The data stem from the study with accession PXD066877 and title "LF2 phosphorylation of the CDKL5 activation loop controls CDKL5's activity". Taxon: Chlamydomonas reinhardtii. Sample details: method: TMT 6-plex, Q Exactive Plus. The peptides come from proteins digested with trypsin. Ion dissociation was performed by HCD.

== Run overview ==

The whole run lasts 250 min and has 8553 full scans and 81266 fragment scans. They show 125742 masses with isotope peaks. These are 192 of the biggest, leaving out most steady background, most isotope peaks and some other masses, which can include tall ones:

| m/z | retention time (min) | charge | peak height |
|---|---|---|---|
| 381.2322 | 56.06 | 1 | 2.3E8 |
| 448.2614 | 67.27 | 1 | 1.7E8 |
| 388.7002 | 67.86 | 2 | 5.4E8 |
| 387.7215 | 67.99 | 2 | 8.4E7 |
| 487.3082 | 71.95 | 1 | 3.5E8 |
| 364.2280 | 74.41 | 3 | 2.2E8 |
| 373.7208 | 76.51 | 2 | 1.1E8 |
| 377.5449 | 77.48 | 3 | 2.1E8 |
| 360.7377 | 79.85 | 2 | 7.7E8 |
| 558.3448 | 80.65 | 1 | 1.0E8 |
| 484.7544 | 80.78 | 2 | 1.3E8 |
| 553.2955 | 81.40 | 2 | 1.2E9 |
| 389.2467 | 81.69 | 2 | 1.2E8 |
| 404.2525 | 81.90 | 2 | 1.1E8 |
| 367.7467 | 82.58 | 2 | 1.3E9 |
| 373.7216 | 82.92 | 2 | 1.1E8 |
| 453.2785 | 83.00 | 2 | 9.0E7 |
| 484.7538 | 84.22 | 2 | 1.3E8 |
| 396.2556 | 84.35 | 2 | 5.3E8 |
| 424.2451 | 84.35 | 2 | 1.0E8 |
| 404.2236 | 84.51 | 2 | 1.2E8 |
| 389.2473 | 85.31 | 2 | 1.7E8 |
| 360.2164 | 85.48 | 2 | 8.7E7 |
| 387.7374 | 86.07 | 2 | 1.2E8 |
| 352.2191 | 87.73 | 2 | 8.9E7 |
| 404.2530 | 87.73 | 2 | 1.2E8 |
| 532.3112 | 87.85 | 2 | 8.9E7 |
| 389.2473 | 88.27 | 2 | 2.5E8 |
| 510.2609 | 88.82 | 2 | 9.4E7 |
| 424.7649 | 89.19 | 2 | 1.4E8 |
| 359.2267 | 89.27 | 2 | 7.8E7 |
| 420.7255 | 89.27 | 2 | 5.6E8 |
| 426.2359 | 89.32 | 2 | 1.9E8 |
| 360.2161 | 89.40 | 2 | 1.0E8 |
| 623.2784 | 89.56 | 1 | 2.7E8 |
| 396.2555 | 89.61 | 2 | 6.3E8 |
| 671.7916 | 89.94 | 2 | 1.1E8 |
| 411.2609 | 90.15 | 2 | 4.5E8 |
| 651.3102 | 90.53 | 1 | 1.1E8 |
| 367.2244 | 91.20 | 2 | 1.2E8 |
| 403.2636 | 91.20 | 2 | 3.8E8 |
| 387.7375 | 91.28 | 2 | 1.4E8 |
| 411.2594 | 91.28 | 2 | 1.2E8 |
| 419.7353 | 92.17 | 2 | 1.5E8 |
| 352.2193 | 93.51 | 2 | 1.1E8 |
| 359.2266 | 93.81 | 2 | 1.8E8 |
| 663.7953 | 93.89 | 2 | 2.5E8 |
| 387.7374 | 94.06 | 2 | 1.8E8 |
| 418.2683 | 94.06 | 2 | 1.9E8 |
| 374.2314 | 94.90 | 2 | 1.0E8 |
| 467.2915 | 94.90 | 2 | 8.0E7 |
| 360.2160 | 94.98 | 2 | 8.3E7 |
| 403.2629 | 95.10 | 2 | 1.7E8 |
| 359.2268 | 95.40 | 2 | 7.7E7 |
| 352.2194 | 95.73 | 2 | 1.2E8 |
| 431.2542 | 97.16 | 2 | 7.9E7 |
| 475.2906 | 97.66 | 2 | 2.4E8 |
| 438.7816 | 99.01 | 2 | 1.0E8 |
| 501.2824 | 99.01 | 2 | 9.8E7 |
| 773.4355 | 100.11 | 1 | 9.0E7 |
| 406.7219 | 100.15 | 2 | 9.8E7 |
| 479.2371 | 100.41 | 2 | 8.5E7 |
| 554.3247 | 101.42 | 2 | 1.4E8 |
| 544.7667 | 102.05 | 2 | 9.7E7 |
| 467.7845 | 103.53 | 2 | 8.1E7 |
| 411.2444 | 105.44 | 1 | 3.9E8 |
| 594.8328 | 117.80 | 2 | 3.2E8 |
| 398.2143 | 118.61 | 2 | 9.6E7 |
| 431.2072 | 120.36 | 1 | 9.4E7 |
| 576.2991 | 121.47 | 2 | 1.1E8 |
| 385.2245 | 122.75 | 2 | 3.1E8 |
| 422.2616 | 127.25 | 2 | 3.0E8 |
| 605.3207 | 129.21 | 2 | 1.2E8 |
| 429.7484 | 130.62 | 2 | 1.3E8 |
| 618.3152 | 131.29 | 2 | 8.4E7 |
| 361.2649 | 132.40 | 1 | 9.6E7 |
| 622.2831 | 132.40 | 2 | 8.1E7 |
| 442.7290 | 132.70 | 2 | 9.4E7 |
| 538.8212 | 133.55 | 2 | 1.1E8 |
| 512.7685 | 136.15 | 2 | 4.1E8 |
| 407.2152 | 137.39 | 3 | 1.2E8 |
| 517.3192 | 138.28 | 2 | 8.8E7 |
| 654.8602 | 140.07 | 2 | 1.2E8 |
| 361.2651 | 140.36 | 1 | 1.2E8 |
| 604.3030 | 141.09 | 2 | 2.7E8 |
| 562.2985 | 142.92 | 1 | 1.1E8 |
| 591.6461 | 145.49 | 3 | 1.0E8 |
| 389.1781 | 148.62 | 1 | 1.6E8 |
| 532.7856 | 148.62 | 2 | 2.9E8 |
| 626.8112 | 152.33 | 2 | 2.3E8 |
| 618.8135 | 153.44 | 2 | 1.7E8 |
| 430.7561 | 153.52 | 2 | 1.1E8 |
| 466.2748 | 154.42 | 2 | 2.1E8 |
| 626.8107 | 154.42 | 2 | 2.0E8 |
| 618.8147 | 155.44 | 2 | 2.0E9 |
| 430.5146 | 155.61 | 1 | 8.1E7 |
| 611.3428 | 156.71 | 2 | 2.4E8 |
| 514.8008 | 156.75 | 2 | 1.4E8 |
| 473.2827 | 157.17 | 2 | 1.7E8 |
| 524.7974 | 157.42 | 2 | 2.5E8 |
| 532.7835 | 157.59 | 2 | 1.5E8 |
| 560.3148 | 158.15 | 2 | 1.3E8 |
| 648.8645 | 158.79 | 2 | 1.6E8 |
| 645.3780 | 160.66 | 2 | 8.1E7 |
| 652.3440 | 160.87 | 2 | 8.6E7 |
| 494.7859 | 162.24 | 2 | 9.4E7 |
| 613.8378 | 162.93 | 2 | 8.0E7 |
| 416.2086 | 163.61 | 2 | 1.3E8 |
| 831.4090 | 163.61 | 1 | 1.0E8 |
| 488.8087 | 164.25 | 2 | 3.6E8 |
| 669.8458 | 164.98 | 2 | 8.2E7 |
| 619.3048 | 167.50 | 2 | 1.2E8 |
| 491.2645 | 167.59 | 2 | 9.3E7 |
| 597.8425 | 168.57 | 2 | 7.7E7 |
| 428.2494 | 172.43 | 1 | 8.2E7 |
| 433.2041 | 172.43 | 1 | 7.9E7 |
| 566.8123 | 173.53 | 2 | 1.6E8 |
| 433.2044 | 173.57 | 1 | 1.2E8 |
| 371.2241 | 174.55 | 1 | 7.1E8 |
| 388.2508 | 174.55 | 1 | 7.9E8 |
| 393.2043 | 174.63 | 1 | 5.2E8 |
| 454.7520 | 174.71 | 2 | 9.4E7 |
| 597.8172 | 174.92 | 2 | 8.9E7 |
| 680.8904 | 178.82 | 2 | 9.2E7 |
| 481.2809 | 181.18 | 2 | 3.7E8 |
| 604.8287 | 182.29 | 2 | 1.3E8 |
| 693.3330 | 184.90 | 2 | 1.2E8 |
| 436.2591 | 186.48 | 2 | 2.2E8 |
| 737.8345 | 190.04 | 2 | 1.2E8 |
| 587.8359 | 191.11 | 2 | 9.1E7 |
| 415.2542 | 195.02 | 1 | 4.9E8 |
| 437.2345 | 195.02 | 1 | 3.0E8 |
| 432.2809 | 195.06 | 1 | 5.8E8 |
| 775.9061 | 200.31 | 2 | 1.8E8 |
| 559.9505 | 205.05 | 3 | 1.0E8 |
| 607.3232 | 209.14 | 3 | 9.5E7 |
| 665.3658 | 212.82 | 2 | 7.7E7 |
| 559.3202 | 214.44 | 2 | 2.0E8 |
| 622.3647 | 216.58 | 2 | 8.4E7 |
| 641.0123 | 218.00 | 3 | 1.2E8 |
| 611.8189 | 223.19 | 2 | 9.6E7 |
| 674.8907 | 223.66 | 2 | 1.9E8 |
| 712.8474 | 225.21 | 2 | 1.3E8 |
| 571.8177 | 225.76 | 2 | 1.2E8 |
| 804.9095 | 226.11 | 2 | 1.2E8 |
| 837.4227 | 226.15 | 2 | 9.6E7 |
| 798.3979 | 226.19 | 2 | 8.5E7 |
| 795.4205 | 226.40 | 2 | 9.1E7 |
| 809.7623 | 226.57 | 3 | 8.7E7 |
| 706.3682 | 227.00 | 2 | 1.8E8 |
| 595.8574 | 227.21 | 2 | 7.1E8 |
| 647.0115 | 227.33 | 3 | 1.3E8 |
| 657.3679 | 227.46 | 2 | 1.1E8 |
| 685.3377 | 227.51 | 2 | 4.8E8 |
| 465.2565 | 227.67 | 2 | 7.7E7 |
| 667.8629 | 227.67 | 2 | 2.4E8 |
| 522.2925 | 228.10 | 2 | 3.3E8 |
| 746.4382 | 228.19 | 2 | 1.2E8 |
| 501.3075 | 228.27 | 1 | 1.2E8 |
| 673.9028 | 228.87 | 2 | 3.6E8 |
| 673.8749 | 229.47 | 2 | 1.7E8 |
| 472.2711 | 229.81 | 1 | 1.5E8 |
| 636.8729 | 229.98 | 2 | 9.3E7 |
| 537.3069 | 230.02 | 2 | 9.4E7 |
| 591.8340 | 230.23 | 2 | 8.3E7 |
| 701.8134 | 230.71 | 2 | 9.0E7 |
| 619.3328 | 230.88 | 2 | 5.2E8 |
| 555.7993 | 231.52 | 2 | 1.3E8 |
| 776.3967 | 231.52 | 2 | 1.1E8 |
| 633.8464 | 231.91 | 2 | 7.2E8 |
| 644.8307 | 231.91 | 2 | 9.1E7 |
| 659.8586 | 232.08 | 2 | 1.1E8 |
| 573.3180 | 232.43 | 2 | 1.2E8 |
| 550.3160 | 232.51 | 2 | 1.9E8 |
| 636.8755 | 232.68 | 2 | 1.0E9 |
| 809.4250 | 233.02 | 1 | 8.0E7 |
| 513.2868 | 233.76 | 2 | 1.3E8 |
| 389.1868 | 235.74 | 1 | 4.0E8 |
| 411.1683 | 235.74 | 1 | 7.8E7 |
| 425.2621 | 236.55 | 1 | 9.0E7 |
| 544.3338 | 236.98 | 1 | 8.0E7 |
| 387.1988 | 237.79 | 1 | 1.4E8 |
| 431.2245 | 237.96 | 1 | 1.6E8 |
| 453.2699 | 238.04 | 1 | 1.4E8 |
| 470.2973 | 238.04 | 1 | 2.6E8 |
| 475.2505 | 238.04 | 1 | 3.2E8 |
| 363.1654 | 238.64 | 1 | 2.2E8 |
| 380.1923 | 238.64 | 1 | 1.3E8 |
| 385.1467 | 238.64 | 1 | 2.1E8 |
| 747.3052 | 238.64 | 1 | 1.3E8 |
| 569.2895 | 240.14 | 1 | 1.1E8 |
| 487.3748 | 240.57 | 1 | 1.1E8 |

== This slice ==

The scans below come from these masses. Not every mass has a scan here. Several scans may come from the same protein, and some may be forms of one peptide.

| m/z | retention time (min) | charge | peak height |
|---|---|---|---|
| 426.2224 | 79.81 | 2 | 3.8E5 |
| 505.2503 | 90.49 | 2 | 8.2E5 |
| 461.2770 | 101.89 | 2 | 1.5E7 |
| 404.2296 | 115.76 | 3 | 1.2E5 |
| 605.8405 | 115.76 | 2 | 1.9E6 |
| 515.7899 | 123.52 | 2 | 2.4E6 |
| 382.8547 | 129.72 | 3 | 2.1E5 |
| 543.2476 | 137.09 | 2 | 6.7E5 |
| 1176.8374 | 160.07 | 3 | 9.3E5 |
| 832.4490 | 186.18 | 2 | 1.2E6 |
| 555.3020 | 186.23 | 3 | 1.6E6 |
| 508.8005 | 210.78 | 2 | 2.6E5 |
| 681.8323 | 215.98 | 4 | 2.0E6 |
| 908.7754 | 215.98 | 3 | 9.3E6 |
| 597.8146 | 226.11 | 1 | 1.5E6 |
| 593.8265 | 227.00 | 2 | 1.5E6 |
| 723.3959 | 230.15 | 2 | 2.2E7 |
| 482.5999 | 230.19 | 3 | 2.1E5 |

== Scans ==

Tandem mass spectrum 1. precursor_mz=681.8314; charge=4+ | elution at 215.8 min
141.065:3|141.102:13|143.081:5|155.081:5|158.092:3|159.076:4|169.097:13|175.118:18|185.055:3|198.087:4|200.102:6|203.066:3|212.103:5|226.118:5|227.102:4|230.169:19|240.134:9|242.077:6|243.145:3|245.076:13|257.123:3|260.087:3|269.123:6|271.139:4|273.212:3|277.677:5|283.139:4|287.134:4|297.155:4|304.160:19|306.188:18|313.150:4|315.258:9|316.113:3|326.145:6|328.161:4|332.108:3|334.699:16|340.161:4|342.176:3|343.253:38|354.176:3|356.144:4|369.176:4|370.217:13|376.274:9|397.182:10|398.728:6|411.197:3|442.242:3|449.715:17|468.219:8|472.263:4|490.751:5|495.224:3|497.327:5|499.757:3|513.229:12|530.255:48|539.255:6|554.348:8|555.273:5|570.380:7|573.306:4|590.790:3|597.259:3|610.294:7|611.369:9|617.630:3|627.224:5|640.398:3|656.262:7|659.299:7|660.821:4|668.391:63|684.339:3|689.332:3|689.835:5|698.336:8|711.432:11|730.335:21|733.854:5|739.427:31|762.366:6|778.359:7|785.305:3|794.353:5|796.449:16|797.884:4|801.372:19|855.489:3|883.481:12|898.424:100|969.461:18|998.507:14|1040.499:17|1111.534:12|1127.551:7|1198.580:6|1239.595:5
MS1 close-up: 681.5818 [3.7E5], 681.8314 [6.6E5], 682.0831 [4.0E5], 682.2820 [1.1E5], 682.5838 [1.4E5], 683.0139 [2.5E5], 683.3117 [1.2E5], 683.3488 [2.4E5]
Interpretation: (tmt)-LPGGGGAGSDEAGTGAGAAAAPAAEPEER selected as M+1 (confidence 0.99)
Protein: Lebercilin domain-containing protein (CHLRE_14g612750v5, A0A2K3CXC7)
Fragment ions:
mz,ion
141.07,int(GT-H2O)
141.10,int(AP-CO)
143.08,int(AA)
155.08,int(PG)
158.09,y1-NH3
159.08,int(GT)
169.10,int(AP)
175.12,y1
185.06,int(SD-H2O)
200.10,int(AGA)
203.07,int(SD)
212.10,int(PGG)
227.10,int(EP)
230.17,cleaved tag
240.13,int(AAP)
242.08,int(GSD-H2O)
245.08,int(DE)
257.12,int(GAGA)
260.09,int(GSD)
269.12,int(PGGG)
271.14,int(AGAA)
287.13,y2-NH3
304.16,y2
315.26,a1
316.11,int(DEA)
326.15,int(PGGGG)
332.11,int(SDE)
343.25,b1
356.14,int(EPE)
369.18,int(PAAE)
397.18,int(PGGGGA)
449.72,y8²⁺
497.33,b3
513.23,y4-NH3
530.26,y4
554.35,b4
611.37,b5
640.40,a6
659.30,y5
668.39,b6
711.43,a7
730.34,y6
739.43,b7
796.45,b8
801.37,y7
855.49,a9
883.48,b9
898.42,y8
969.46,y9
998.51,b10
1040.50,y10
1111.53,y11
1127.55,b11
1198.58,b12
1239.60,y13

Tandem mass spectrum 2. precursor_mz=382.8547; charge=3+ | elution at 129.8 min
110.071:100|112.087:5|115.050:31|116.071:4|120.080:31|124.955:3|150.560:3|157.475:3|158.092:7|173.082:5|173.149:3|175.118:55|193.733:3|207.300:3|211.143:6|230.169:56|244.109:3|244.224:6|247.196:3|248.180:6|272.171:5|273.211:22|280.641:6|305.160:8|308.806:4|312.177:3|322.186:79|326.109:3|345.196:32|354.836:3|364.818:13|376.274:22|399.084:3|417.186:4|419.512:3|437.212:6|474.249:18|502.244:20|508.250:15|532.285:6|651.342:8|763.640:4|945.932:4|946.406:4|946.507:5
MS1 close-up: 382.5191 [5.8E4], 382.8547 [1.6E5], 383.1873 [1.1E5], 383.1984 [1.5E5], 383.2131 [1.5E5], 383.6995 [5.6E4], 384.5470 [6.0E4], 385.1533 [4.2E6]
Interpretation: not identified

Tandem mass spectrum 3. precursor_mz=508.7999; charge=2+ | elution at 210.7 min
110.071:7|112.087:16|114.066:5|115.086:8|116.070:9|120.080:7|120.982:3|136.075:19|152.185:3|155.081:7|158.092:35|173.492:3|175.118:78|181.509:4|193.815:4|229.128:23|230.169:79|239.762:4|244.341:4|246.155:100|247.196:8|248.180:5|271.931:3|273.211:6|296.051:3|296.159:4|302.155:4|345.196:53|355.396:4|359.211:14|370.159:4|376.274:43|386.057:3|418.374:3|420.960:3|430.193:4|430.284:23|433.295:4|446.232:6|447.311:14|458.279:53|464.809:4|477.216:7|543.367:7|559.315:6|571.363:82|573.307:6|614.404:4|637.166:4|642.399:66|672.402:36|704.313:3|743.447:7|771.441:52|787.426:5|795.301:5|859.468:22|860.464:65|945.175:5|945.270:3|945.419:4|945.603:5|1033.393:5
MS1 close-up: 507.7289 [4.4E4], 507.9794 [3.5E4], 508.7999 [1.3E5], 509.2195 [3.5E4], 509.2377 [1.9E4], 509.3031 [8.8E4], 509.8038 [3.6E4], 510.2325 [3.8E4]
Interpretation: (tmt)-DLLAEAR (confidence 0.95); (tmt)-DILAEAR (confidence 0.05)
Protein: Ion transport domain-containing protein (CHLRE_03g175050v5, A0A2K3DXC0)
Fragment ions for the leading candidate:
mz,ion
112.09,immonium R-NH3
158.09,y1-NH3
175.12,y1
229.13,y2-NH3
230.17,cleaved tag
246.16,y2
345.20,b1
430.28,a2
446.23,y4
458.28,b2
543.37,a3
559.32,y5
571.36,b3
614.40,a4
642.40,b4
672.40,y6
743.45,a5
771.44,b5

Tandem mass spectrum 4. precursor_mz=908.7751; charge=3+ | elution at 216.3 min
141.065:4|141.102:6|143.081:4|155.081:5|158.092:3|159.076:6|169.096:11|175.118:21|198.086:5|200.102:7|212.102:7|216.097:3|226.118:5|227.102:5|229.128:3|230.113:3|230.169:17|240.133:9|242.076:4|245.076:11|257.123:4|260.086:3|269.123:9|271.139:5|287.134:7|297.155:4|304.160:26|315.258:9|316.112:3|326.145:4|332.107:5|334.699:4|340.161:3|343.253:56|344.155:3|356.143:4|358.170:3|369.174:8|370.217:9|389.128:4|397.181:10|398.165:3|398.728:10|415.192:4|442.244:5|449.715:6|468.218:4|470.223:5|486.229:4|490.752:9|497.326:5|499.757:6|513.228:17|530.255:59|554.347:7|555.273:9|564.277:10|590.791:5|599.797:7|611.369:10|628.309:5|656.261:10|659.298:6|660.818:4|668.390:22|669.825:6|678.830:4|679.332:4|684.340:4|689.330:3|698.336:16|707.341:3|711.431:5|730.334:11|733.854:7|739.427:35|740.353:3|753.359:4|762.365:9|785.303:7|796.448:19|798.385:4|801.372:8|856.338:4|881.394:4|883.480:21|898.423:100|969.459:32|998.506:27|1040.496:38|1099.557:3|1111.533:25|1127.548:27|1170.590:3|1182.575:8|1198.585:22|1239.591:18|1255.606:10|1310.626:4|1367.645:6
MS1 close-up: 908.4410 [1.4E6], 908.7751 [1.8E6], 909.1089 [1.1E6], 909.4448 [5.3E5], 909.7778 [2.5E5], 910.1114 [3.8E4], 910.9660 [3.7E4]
Interpretation: (tmt)-LPGGGGAGSDEAGTGAGAAAAPAAEPEER selected as M+1 (confidence 0.99)
Protein: Lebercilin domain-containing protein (CHLRE_14g612750v5, A0A2K3CXC7)
Fragment ions:
mz,ion
141.07,int(GT-H2O)
141.10,int(AP-CO)
143.08,int(AA)
155.08,int(PG)
158.09,y1-NH3
159.08,int(GT)
169.10,int(AP)
175.12,y1
198.09,int(AGS-H2O)
200.10,int(AGA)
212.10,int(PGG)
216.10,int(AGS)
227.10,int(EP)
230.11,int(AGT)
230.17,cleaved tag
240.13,int(AAP)
242.08,int(GSD-H2O)
245.08,int(DE)
257.12,int(GAGA)
260.09,int(GSD)
269.12,int(PGGG)
271.14,int(AGAA)
287.13,y2-NH3
304.16,y2
315.26,a1
316.11,int(DEA)
326.15,int(PGGGG)
332.11,int(SDE)
343.25,b1
356.14,int(EPE)
369.17,int(PAAE)
389.13,int(GSDE)
397.18,int(PGGGGA)
415.19,y3-H2O
449.72,y8²⁺
497.33,b3
513.23,y4-NH3
530.26,y4
554.35,b4
611.37,b5
659.30,y5
668.39,b6
711.43,a7
730.33,y6
739.43,b7
796.45,b8
801.37,y7
881.39,y8-NH3
883.48,b9
898.42,y8
969.46,y9
998.51,b10
1040.50,y10
1099.56,a11
1111.53,y11
1127.55,b11
1170.59,a12
1182.58,y12
1198.59,b12
1239.59,y13
1255.61,b13
1310.63,y14
1367.65,y15

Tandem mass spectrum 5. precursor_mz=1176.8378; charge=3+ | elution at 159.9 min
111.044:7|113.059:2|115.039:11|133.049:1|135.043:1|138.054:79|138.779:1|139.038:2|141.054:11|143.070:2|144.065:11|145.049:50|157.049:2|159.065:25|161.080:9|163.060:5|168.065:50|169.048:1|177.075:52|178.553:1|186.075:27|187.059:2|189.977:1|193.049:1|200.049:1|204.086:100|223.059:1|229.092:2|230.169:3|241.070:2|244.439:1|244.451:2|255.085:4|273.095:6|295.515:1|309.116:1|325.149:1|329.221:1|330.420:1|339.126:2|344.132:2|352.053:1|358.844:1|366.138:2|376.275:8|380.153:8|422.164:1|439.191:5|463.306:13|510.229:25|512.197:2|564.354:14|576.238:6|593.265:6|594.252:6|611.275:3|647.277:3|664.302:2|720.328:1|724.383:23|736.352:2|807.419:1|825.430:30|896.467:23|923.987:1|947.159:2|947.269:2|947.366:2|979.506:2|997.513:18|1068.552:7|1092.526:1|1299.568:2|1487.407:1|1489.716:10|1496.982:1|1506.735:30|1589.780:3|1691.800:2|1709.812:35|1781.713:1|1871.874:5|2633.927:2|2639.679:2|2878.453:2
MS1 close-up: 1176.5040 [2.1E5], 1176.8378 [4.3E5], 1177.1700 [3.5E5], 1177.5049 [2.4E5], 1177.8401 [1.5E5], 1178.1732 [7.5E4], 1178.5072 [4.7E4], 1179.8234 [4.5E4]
Interpretation: unassigned

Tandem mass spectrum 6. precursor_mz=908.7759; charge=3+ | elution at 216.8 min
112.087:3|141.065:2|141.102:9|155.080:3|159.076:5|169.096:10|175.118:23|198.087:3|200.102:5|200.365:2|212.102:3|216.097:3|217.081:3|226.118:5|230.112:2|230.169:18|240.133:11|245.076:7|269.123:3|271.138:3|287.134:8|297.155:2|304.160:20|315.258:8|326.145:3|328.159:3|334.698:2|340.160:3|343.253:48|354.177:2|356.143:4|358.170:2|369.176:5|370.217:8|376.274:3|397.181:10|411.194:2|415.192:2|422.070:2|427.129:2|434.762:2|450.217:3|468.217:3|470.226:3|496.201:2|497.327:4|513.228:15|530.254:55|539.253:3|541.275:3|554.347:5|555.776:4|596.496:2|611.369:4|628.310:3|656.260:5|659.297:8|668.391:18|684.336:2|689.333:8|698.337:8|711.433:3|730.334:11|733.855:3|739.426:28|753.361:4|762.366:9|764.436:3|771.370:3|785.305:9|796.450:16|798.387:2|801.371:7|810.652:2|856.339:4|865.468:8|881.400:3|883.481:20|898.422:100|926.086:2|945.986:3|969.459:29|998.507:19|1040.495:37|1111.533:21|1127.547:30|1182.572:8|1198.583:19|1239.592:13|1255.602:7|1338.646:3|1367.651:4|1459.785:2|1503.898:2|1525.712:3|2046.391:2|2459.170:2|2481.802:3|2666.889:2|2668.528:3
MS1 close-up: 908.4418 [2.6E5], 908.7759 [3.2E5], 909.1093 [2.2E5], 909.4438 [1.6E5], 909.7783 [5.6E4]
Interpretation: (tmt)-LPGGGGAGSDEAGTGAGAAAAPAAEPEER selected as M+1 (confidence 0.99)
Protein: Lebercilin domain-containing protein (CHLRE_14g612750v5, A0A2K3CXC7)
Fragment ions:
mz,ion
112.09,immonium R-NH3
141.07,int(GT-H2O)
141.10,int(AP-CO)
155.08,int(PG)
159.08,int(GT)
169.10,int(AP)
175.12,y1
198.09,int(AGS-H2O)
200.10,int(AGA)
212.10,int(PGG)
216.10,int(AGS)
217.08,int(DE-CO)
230.11,int(AGT)
230.17,cleaved tag
240.13,int(AAP)
245.08,int(DE)
269.12,int(PGGG)
271.14,int(AGAA)
287.13,y2-NH3
304.16,y2
315.26,a1
326.15,int(PGGGG)
343.25,b1
356.14,int(EPE)
369.18,int(PAAE)
397.18,int(PGGGGA)
415.19,y3-H2O
497.33,b3
513.23,y4-NH3
530.25,y4
554.35,b4
611.37,b5
659.30,y5
668.39,b6
711.43,a7
730.33,y6
739.43,b7
796.45,b8
801.37,y7
865.47,b9-H2O
881.40,y8-NH3
883.48,b9
898.42,y8
969.46,y9
998.51,b10
1040.50,y10
1111.53,y11
1127.55,b11
1182.57,y12
1198.58,b12
1239.59,y13
1255.60,b13
1338.65,b14-H2O
1367.65,y15
1525.71,y17

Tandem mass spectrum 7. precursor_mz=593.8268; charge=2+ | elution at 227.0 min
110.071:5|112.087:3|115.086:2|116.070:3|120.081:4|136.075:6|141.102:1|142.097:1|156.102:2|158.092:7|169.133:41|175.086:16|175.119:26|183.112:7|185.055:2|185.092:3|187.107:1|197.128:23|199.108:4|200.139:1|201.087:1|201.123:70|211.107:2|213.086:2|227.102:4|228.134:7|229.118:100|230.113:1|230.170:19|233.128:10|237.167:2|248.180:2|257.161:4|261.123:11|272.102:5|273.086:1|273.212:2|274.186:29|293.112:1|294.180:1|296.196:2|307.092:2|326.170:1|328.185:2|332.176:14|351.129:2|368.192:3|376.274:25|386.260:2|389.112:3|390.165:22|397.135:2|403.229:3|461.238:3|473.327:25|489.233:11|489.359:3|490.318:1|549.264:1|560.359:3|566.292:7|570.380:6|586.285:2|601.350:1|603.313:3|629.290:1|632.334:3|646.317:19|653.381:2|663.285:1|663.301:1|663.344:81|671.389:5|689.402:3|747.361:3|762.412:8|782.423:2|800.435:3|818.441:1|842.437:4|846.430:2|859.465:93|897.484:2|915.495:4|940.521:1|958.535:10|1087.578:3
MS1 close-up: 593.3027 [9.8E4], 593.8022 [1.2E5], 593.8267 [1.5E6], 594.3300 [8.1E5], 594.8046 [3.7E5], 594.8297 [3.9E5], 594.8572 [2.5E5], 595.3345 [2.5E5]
Interpretation: VEVPVPYEVR (confidence 0.99)
Protein: Lebercilin domain-containing protein (CHLRE_14g612750v5, A0A2K3CXC7)
Fragment ions:
mz,ion
112.09,immonium R-NH3
136.08,immonium Y
158.09,y1-NH3
169.13,int(VP-CO)
175.12,y1
197.13,int(VP)
201.12,a2
211.11,b2-H2O
229.12,b2
233.13,int(PY-CO)
257.16,y2-NH3
261.12,int(PY)
274.19,y2
293.11,int(YE)
294.18,int(PVP)
296.20,int(VPV)
326.17,int(EVP)
328.19,b3
332.18,y5²⁺
390.17,int(PYE)
403.23,y3
489.23,int(VPYE)
549.26,y4-NH3
566.29,y4
586.29,int(PVPYE)
646.32,y5-NH3
663.34,y5
762.41,y6
842.44,y7-NH3
859.47,y7
940.52,y8-H2O
958.54,y8
1087.58,y9

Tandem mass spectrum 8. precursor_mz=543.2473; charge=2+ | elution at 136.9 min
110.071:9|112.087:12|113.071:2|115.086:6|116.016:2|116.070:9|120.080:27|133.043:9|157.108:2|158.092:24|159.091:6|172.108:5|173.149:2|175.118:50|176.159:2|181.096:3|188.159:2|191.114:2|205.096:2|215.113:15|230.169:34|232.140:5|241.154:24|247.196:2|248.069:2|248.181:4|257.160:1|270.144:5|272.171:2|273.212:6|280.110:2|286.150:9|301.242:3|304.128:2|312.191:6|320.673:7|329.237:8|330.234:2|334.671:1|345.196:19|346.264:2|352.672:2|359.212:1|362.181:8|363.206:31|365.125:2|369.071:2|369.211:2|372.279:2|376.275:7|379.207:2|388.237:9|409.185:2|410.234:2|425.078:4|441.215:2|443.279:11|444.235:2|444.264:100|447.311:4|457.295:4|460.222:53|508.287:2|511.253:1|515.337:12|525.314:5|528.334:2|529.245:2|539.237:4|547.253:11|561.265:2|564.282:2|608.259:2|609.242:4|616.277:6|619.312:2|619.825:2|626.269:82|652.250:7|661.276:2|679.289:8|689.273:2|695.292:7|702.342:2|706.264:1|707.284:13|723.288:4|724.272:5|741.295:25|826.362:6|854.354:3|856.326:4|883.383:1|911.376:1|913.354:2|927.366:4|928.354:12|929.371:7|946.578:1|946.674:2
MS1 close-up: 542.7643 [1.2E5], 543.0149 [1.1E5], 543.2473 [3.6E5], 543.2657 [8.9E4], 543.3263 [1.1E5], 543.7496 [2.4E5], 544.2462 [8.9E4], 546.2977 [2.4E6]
Interpretation: (tmt)-DN(deam)SC(cam)FGR (confidence 0.99)
Protein: Uncharacterized protein (CHLRE_01g010400v5, A8HP72)
Fragment ions:
mz,ion
112.09,immonium R-NH3
120.08,immonium F
133.04,immonium C(cam)
157.11,y1-H2O
158.09,y1-NH3
175.12,y1
205.10,int(FG)
215.11,y2-NH3
230.17,cleaved tag
232.14,y2
248.07,int(SC(cam))
345.20,b1
362.18,y3-NH3
365.13,int(C(cam)FG)
379.21,y3
460.22,b2
529.25,b3-H2O
539.24,y4
547.25,b3
608.26,y5-H2O
609.24,y5-NH3
626.27,y5
679.29,a4
689.27,b4-H2O
707.28,b4
723.29,y6-H2O
724.27,y6-NH3
741.30,y6
826.36,a5
854.35,b5
883.38,a6
911.38,b6

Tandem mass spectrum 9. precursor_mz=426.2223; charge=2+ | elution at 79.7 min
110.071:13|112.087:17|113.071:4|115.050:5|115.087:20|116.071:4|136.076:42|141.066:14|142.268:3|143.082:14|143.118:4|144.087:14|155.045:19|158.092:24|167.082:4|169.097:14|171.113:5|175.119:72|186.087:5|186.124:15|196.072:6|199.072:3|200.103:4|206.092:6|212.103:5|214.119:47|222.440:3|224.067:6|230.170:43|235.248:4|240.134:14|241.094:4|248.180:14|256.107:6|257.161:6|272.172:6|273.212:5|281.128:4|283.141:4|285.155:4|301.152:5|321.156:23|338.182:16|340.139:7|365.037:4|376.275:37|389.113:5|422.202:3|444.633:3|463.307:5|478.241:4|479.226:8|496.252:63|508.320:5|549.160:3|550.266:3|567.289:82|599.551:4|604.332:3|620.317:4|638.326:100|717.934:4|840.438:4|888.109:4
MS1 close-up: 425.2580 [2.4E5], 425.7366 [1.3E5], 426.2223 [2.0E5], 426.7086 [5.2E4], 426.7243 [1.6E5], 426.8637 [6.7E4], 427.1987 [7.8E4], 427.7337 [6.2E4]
Interpretation: GGVAAGTYR (confidence 0.99)
Protein: Lebercilin domain-containing protein (CHLRE_14g612750v5, A0A2K3CXC7)
Fragment ions:
mz,ion
112.09,immonium R-NH3
115.05,b2
115.09,int(AA-CO)
136.08,immonium Y
143.08,int(AA)
143.12,int(VA-CO)
158.09,y1-NH3
171.11,int(VA)
175.12,y1
186.12,a3
200.10,int(AAG)
214.12,b3
257.16,a4
285.16,b4
301.15,int(AAGT)
321.16,y2-NH3
338.18,y2
422.20,y3-NH3
478.24,y4-H2O
479.23,y4-NH3
496.25,y4
550.27,y5-NH3
567.29,y5
620.32,y6-H2O
638.33,y6

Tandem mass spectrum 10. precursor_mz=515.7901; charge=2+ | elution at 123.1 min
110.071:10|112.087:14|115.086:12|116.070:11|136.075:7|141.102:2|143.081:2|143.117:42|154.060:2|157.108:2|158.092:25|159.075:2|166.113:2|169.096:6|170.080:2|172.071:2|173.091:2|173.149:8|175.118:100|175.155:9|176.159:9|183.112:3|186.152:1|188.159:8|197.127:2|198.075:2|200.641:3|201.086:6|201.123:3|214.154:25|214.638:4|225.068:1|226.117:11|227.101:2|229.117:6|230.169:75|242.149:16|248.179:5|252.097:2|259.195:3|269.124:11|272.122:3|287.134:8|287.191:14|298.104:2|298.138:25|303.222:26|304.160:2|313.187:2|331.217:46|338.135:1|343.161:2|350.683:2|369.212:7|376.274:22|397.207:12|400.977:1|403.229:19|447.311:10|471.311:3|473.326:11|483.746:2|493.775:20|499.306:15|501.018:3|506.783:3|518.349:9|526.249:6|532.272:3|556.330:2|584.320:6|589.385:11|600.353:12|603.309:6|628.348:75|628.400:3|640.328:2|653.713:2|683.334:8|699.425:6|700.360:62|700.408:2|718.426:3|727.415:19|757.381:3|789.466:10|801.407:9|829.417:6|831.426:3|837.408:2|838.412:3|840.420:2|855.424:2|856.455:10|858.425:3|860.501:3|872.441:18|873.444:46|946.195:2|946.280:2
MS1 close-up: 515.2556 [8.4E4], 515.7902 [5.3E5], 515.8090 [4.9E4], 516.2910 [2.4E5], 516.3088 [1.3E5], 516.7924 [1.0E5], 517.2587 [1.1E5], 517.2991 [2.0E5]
Interpretation: (tmt)-TPAEVER (confidence 0.99)
Protein: Lebercilin domain-containing protein (CHLRE_14g612750v5, A0A2K3CXC7)
Fragment ions:
mz,ion
112.09,immonium R-NH3
157.11,y1-H2O
158.09,y1-NH3
175.12,y1
230.17,cleaved tag
287.13,y2-NH3
298.14,int(PAE)
303.22,a1
304.16,y2
331.22,b1
350.68,y6²⁺
397.21,int(PAEV)
403.23,y3
471.31,a3
499.31,b3
506.78,prec-H2O²⁺
526.25,int(PAEVE)
532.27,y4
600.35,a4
603.31,y5
628.35,b4
683.33,y6-NH3
699.43,a5
700.36,y6
727.42,b5
856.46,b6

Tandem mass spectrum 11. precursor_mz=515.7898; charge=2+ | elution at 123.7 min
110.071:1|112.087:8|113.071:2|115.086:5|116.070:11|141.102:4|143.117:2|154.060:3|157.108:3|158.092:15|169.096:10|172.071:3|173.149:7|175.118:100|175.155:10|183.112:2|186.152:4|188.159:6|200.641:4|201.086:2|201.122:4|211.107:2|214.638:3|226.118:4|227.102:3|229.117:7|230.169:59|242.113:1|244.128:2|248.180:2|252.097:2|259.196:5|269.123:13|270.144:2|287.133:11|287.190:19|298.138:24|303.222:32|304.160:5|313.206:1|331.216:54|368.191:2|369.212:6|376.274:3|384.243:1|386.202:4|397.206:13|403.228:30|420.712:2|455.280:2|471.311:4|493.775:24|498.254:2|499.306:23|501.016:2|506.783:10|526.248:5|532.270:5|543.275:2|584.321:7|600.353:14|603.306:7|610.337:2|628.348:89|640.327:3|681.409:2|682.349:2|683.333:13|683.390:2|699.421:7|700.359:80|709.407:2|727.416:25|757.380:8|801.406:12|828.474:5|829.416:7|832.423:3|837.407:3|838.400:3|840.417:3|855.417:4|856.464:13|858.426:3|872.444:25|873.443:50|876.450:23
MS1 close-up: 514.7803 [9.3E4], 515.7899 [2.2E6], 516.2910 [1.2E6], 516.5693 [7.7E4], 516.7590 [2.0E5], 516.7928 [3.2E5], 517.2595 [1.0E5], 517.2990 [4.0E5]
Same precursor as scan 10. The peaks in common include that scan's b5, b6, y1, y2, y3, y4, y5 and y6.
Interpretation: (tmt)-TPAEVER (confidence 0.99)
Protein: Lebercilin domain-containing protein (CHLRE_14g612750v5, A0A2K3CXC7)
Fragment ions:
mz,ion
112.09,immonium R-NH3
141.10,int(PA-CO)
157.11,y1-H2O
158.09,y1-NH3
169.10,int(PA)
175.12,y1
201.09,int(AE)
201.12,int(EV-CO)
211.11,int(EV-H2O)
229.12,int(EV)
230.17,cleaved tag
287.13,y2-NH3
298.14,int(PAE)
303.22,a1
304.16,y2
331.22,b1
386.20,y3-NH3
397.21,int(PAEV)
403.23,y3
471.31,a3
499.31,b3
506.78,prec-H2O²⁺
526.25,int(PAEVE)
532.27,y4
600.35,a4
603.31,y5
610.34,b4-H2O
628.35,b4
682.35,y6-H2O
683.33,y6-NH3
699.42,a5
700.36,y6
709.41,b5-H2O
727.42,b5
856.46,b6

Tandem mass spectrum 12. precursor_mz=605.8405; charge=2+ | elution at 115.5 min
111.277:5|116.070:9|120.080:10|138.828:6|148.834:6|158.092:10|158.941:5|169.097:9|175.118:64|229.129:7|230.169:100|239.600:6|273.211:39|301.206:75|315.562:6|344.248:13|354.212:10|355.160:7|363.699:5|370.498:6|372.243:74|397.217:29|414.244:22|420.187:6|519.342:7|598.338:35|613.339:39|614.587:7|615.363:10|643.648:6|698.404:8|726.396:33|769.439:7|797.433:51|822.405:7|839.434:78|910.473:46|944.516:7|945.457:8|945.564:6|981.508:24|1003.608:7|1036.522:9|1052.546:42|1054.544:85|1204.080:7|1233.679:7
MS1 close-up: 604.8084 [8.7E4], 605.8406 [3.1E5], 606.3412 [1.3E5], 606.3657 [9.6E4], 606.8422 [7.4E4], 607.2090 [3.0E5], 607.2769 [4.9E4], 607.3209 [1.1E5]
Interpretation: (tmt)-AAPEQAPAAR (confidence 0.90)
Protein: Nephrocystin 3-like N-terminal domain-containing protein (CHLRE_06g256600v5, A0A2K3DMC9)
Fragment ions:
mz,ion
158.09,y1-NH3
169.10,int(AP)
175.12,y1
229.13,y2-NH3
230.17,cleaved tag
273.21,a1
301.21,b1
344.25,a2
355.16,int(PEQ)
372.24,b2
397.22,y4-NH3
414.24,y4
598.34,b4
613.34,y6
698.40,a5
726.40,b5
769.44,a6
797.43,b6
822.41,y8-NH3
839.43,y8
910.47,y9

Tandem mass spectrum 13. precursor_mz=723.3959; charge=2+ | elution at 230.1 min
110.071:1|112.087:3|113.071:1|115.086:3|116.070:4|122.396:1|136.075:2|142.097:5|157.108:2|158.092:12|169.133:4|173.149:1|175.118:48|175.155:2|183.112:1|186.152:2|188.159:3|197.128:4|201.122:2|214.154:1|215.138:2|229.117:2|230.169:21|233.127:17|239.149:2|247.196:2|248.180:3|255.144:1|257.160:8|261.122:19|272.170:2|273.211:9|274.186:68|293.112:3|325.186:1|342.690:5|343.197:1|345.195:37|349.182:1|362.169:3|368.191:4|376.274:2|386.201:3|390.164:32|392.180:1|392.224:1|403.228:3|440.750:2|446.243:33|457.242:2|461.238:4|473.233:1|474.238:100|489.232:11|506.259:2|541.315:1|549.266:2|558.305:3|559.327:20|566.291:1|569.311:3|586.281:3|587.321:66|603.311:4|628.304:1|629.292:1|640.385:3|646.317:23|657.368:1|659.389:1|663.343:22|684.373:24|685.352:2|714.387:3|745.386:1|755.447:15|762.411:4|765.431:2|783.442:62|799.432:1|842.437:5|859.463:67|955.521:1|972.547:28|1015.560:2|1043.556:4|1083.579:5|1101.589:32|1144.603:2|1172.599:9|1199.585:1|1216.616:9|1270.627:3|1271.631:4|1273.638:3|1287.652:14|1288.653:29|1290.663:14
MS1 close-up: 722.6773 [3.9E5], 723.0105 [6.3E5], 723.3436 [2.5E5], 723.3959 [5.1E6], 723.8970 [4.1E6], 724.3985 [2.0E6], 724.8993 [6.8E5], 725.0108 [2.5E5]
Interpretation: (tmt)-DEIPVPYEVR (confidence 0.99)
Protein: Lebercilin domain-containing protein (CHLRE_14g612750v5, A0A2K3CXC7)
Fragment ions:
mz,ion
112.09,immonium R-NH3
136.08,immonium Y
157.11,y1-H2O
158.09,y1-NH3
169.13,int(PV-CO)
175.12,y1
197.13,int(PV)
201.12,int(EV-CO)
229.12,int(EV)
230.17,cleaved tag
233.13,int(PY-CO)
257.16,y2-NH3
261.12,int(PY)
274.19,y2
293.11,int(YE)
345.20,b1
386.20,y3-NH3
390.16,int(PYE)
392.18,int(YEV)
403.23,y3
446.24,a2
457.24,int(PVPY)
474.24,b2
489.23,int(VPYE)
549.27,y4-NH3
559.33,a3
566.29,y4
569.31,b3-H2O
586.28,int(PVPYE)
587.32,b3
646.32,y5-NH3
663.34,y5
684.37,b4
685.35,int(PVPYEV)
714.39,prec-H2O²⁺
745.39,y6-NH3
755.45,a5
762.41,y6
765.43,b5-H2O
783.44,b5
842.44,y7-NH3
859.46,y7
955.52,y8-NH3
972.55,y8
1015.56,a7
1043.56,b7
1083.58,y9-H2O
1101.59,y9
1144.60,a8
1172.60,b8

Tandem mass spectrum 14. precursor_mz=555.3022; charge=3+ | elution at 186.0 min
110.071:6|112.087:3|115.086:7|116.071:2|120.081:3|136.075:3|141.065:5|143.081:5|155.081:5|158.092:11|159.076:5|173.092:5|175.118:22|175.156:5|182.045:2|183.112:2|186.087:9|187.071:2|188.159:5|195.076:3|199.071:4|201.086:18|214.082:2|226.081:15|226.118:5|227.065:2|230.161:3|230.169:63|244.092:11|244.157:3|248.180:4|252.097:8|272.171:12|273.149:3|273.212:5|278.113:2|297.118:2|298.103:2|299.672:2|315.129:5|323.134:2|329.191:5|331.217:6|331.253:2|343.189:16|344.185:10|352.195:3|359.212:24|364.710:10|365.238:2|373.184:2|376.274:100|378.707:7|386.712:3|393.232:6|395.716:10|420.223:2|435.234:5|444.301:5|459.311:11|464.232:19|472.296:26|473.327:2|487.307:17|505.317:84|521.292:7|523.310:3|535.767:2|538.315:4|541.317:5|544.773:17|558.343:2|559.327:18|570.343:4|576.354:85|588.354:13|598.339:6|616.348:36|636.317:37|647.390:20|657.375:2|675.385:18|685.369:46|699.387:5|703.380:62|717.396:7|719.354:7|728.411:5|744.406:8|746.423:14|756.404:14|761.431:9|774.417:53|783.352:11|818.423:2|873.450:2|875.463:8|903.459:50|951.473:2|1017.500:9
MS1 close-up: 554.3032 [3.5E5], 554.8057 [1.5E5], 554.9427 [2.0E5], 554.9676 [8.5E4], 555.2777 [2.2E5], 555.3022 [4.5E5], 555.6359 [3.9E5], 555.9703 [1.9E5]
Interpretation: (tmt)-ELSGSAENAAEK(tmt) (confidence 0.99)
Protein: Ion transport domain-containing protein (CHLRE_03g175050v5, A0A2K3DXC0)
Fragment ions:
mz,ion
115.09,int(AA-CO)
141.07,int(SA-H2O)
143.08,int(AA)
158.09,int(NA-CO)
159.08,int(SA)
173.09,int(AE-CO)
186.09,int(NA)
201.09,int(AE)
226.08,int(EN-H2O)
230.17,cleaved tag
244.09,int(EN)
244.16,y2-H2O²⁺
297.12,int(AEN-H2O)
315.13,int(AEN)
331.22,a1
359.21,b1
376.27,y1
444.30,a2
472.30,b2
487.31,y2-H2O
505.32,y2
541.32,b3-H2O
544.77,y9-NH3²⁺
558.34,y3-H2O
559.33,b3
576.35,y3
588.35,a4
598.34,b4-H2O
616.35,b4
647.39,y4
675.39,a5
685.37,b5-H2O
703.38,b5
744.41,y5-NH3
746.42,a6
756.40,b6-H2O
761.43,y5
774.42,b6
873.45,y6-NH3
875.46,a7
903.46,b7
1017.50,b8

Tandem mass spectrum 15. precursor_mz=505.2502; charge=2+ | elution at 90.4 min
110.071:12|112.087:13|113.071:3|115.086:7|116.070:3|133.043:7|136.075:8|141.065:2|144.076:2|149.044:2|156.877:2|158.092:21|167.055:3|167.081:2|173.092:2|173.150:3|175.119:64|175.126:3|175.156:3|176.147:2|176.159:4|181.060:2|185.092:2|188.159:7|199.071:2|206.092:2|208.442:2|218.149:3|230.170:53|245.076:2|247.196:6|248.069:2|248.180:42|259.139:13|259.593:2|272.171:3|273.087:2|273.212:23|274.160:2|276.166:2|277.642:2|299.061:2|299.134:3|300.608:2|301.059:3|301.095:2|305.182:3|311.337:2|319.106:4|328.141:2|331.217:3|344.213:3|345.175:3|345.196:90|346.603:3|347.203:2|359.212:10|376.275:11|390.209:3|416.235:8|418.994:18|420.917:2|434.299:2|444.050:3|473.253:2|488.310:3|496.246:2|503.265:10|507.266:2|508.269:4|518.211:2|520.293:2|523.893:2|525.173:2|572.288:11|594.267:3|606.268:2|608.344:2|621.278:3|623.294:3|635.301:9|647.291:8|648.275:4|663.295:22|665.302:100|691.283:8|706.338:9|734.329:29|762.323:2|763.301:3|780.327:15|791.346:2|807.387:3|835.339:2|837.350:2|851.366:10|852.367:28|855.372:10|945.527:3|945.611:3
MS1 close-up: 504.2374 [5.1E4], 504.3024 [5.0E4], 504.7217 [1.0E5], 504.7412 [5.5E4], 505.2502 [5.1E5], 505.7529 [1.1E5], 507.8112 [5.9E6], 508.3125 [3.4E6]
Interpretation: (tmt)-DASC(cam)ATR (confidence 0.99)
Protein: Uncharacterized protein (CHLRE_01g010400v5, A8HP72)
Fragment ions:
mz,ion
112.09,immonium R-NH3
133.04,immonium C(cam)
158.09,y1-NH3
173.09,int(AT)
175.12,y1
230.17,cleaved tag
248.07,int(SC(cam))
259.14,y2-NH3
276.17,y2
301.10,int(ASC(cam)-H2O)
319.11,int(ASC(cam))
345.20,b1
347.20,y3
416.24,b2
496.25,prec-H2O²⁺
503.27,b3
594.27,y5
635.30,a4
647.29,y6-H2O
648.28,y6-NH3
663.30,b4
665.30,y6
706.34,a5
734.33,b5

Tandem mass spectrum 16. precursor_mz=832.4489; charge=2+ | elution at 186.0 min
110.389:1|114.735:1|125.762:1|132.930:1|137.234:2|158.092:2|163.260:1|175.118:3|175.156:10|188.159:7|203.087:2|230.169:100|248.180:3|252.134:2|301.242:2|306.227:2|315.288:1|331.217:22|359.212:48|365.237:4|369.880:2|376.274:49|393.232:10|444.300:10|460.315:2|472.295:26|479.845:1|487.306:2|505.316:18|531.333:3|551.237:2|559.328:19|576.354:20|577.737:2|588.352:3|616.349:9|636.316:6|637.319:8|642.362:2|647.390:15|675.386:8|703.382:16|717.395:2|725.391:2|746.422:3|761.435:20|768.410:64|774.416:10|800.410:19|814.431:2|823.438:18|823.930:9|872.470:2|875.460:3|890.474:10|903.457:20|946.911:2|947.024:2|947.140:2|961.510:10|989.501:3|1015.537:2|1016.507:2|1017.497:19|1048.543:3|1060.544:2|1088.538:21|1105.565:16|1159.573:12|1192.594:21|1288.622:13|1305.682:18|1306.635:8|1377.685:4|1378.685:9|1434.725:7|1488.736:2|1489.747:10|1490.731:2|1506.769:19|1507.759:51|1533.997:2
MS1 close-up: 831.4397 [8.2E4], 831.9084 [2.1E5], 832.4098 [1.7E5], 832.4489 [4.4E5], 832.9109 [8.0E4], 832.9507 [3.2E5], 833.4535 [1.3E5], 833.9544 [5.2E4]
The same neutral mass as scan 14, at another charge and at about the same time. Shared peaks include that scan's b6, b7, b8, y1, y2, y3, y4 and y5.
Interpretation: (tmt)-ELSGSAENAAEK(tmt) (confidence 0.99)
Protein: Ion transport domain-containing protein (CHLRE_03g175050v5, A0A2K3DXC0)
Fragment ions:
mz,ion
230.17,cleaved tag
331.22,a1
359.21,b1
376.27,y1
444.30,a2
472.30,b2
487.31,y2-H2O
505.32,y2
531.33,a3
559.33,b3
576.35,y3
588.35,a4
616.35,b4
647.39,y4
675.39,a5
703.38,b5
746.42,a6
761.44,y5
774.42,b6
823.44,prec-H2O²⁺
823.93,prec-NH3²⁺
872.47,y6-H2O
875.46,a7
890.47,y6
903.46,b7
961.51,y7
989.50,a8
1017.50,b8
1048.54,y8
1060.54,a9
1088.54,b9
1105.57,y9
1159.57,b10
1192.59,y10
1288.62,b11
1305.68,y11

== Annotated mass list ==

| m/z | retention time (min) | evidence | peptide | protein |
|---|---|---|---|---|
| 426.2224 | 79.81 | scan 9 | GGVAAGTYR | Lebercilin domain-containing protein (A0A2K3CXC7) |
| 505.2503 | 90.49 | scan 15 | (tmt)-DASC(cam)ATR | Uncharacterized protein (A8HP72) |
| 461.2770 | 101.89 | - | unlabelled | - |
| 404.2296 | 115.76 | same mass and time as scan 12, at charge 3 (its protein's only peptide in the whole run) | (tmt)-AAPEQAPAAR | Nephrocystin 3-like N-terminal domain-containing protein (A0A2K3DMC9) (rests on one peptide) |
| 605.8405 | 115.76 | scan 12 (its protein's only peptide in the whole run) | (tmt)-AAPEQAPAAR | Nephrocystin 3-like N-terminal domain-containing protein (A0A2K3DMC9) (rests on one peptide) |
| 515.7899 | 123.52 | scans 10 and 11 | (tmt)-TPAEVER | Lebercilin domain-containing protein (A0A2K3CXC7) |
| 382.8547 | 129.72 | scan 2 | unlabelled | - |
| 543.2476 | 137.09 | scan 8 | (tmt)-DN(deam)SC(cam)FGR | Uncharacterized protein (A8HP72) |
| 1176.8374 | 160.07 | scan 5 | unlabelled | - |
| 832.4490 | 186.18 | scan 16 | (tmt)-ELSGSAENAAEK(tmt) | Ion transport domain-containing protein (A0A2K3DXC0) |
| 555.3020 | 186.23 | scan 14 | (tmt)-ELSGSAENAAEK(tmt) | Ion transport domain-containing protein (A0A2K3DXC0) |
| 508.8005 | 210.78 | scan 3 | (tmt)-DLLAEAR | Ion transport domain-containing protein (A0A2K3DXC0) |
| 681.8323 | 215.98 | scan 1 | (tmt)-LPGGGGAGSDEAGTGAGAAAAPAAEPEER selected as M+1 | Lebercilin domain-containing protein (A0A2K3CXC7) |
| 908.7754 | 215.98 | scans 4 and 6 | (tmt)-LPGGGGAGSDEAGTGAGAAAAPAAEPEER selected as M+1 | Lebercilin domain-containing protein (A0A2K3CXC7) |
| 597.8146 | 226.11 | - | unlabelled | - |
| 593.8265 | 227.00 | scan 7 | VEVPVPYEVR | Lebercilin domain-containing protein (A0A2K3CXC7) |
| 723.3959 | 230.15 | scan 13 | (tmt)-DEIPVPYEVR | Lebercilin domain-containing protein (A0A2K3CXC7) |
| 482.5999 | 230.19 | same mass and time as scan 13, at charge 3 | (tmt)-DEIPVPYEVR | Lebercilin domain-containing protein (A0A2K3CXC7) |

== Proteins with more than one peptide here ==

- Scans 1, 4, 6, 7, 9, 10, 11 and 13: 5 peptides of Lebercilin domain-containing protein (CHLRE_14g612750v5, A0A2K3CXC7). These scans cover residues 181-187, 274-311 and 321-340 of its 589 residues.
- Scans 3, 14 and 16: 2 peptides of Ion transport domain-containing protein (CHLRE_03g175050v5, A0A2K3DXC0). These scans cover residues 222-233 and 279-285 of its 1304 residues.
- Scans 8 and 15: 2 peptides of Uncharacterized protein (CHLRE_01g010400v5, A8HP72). These scans cover residues 38-44 and 137-143 of its 187 residues.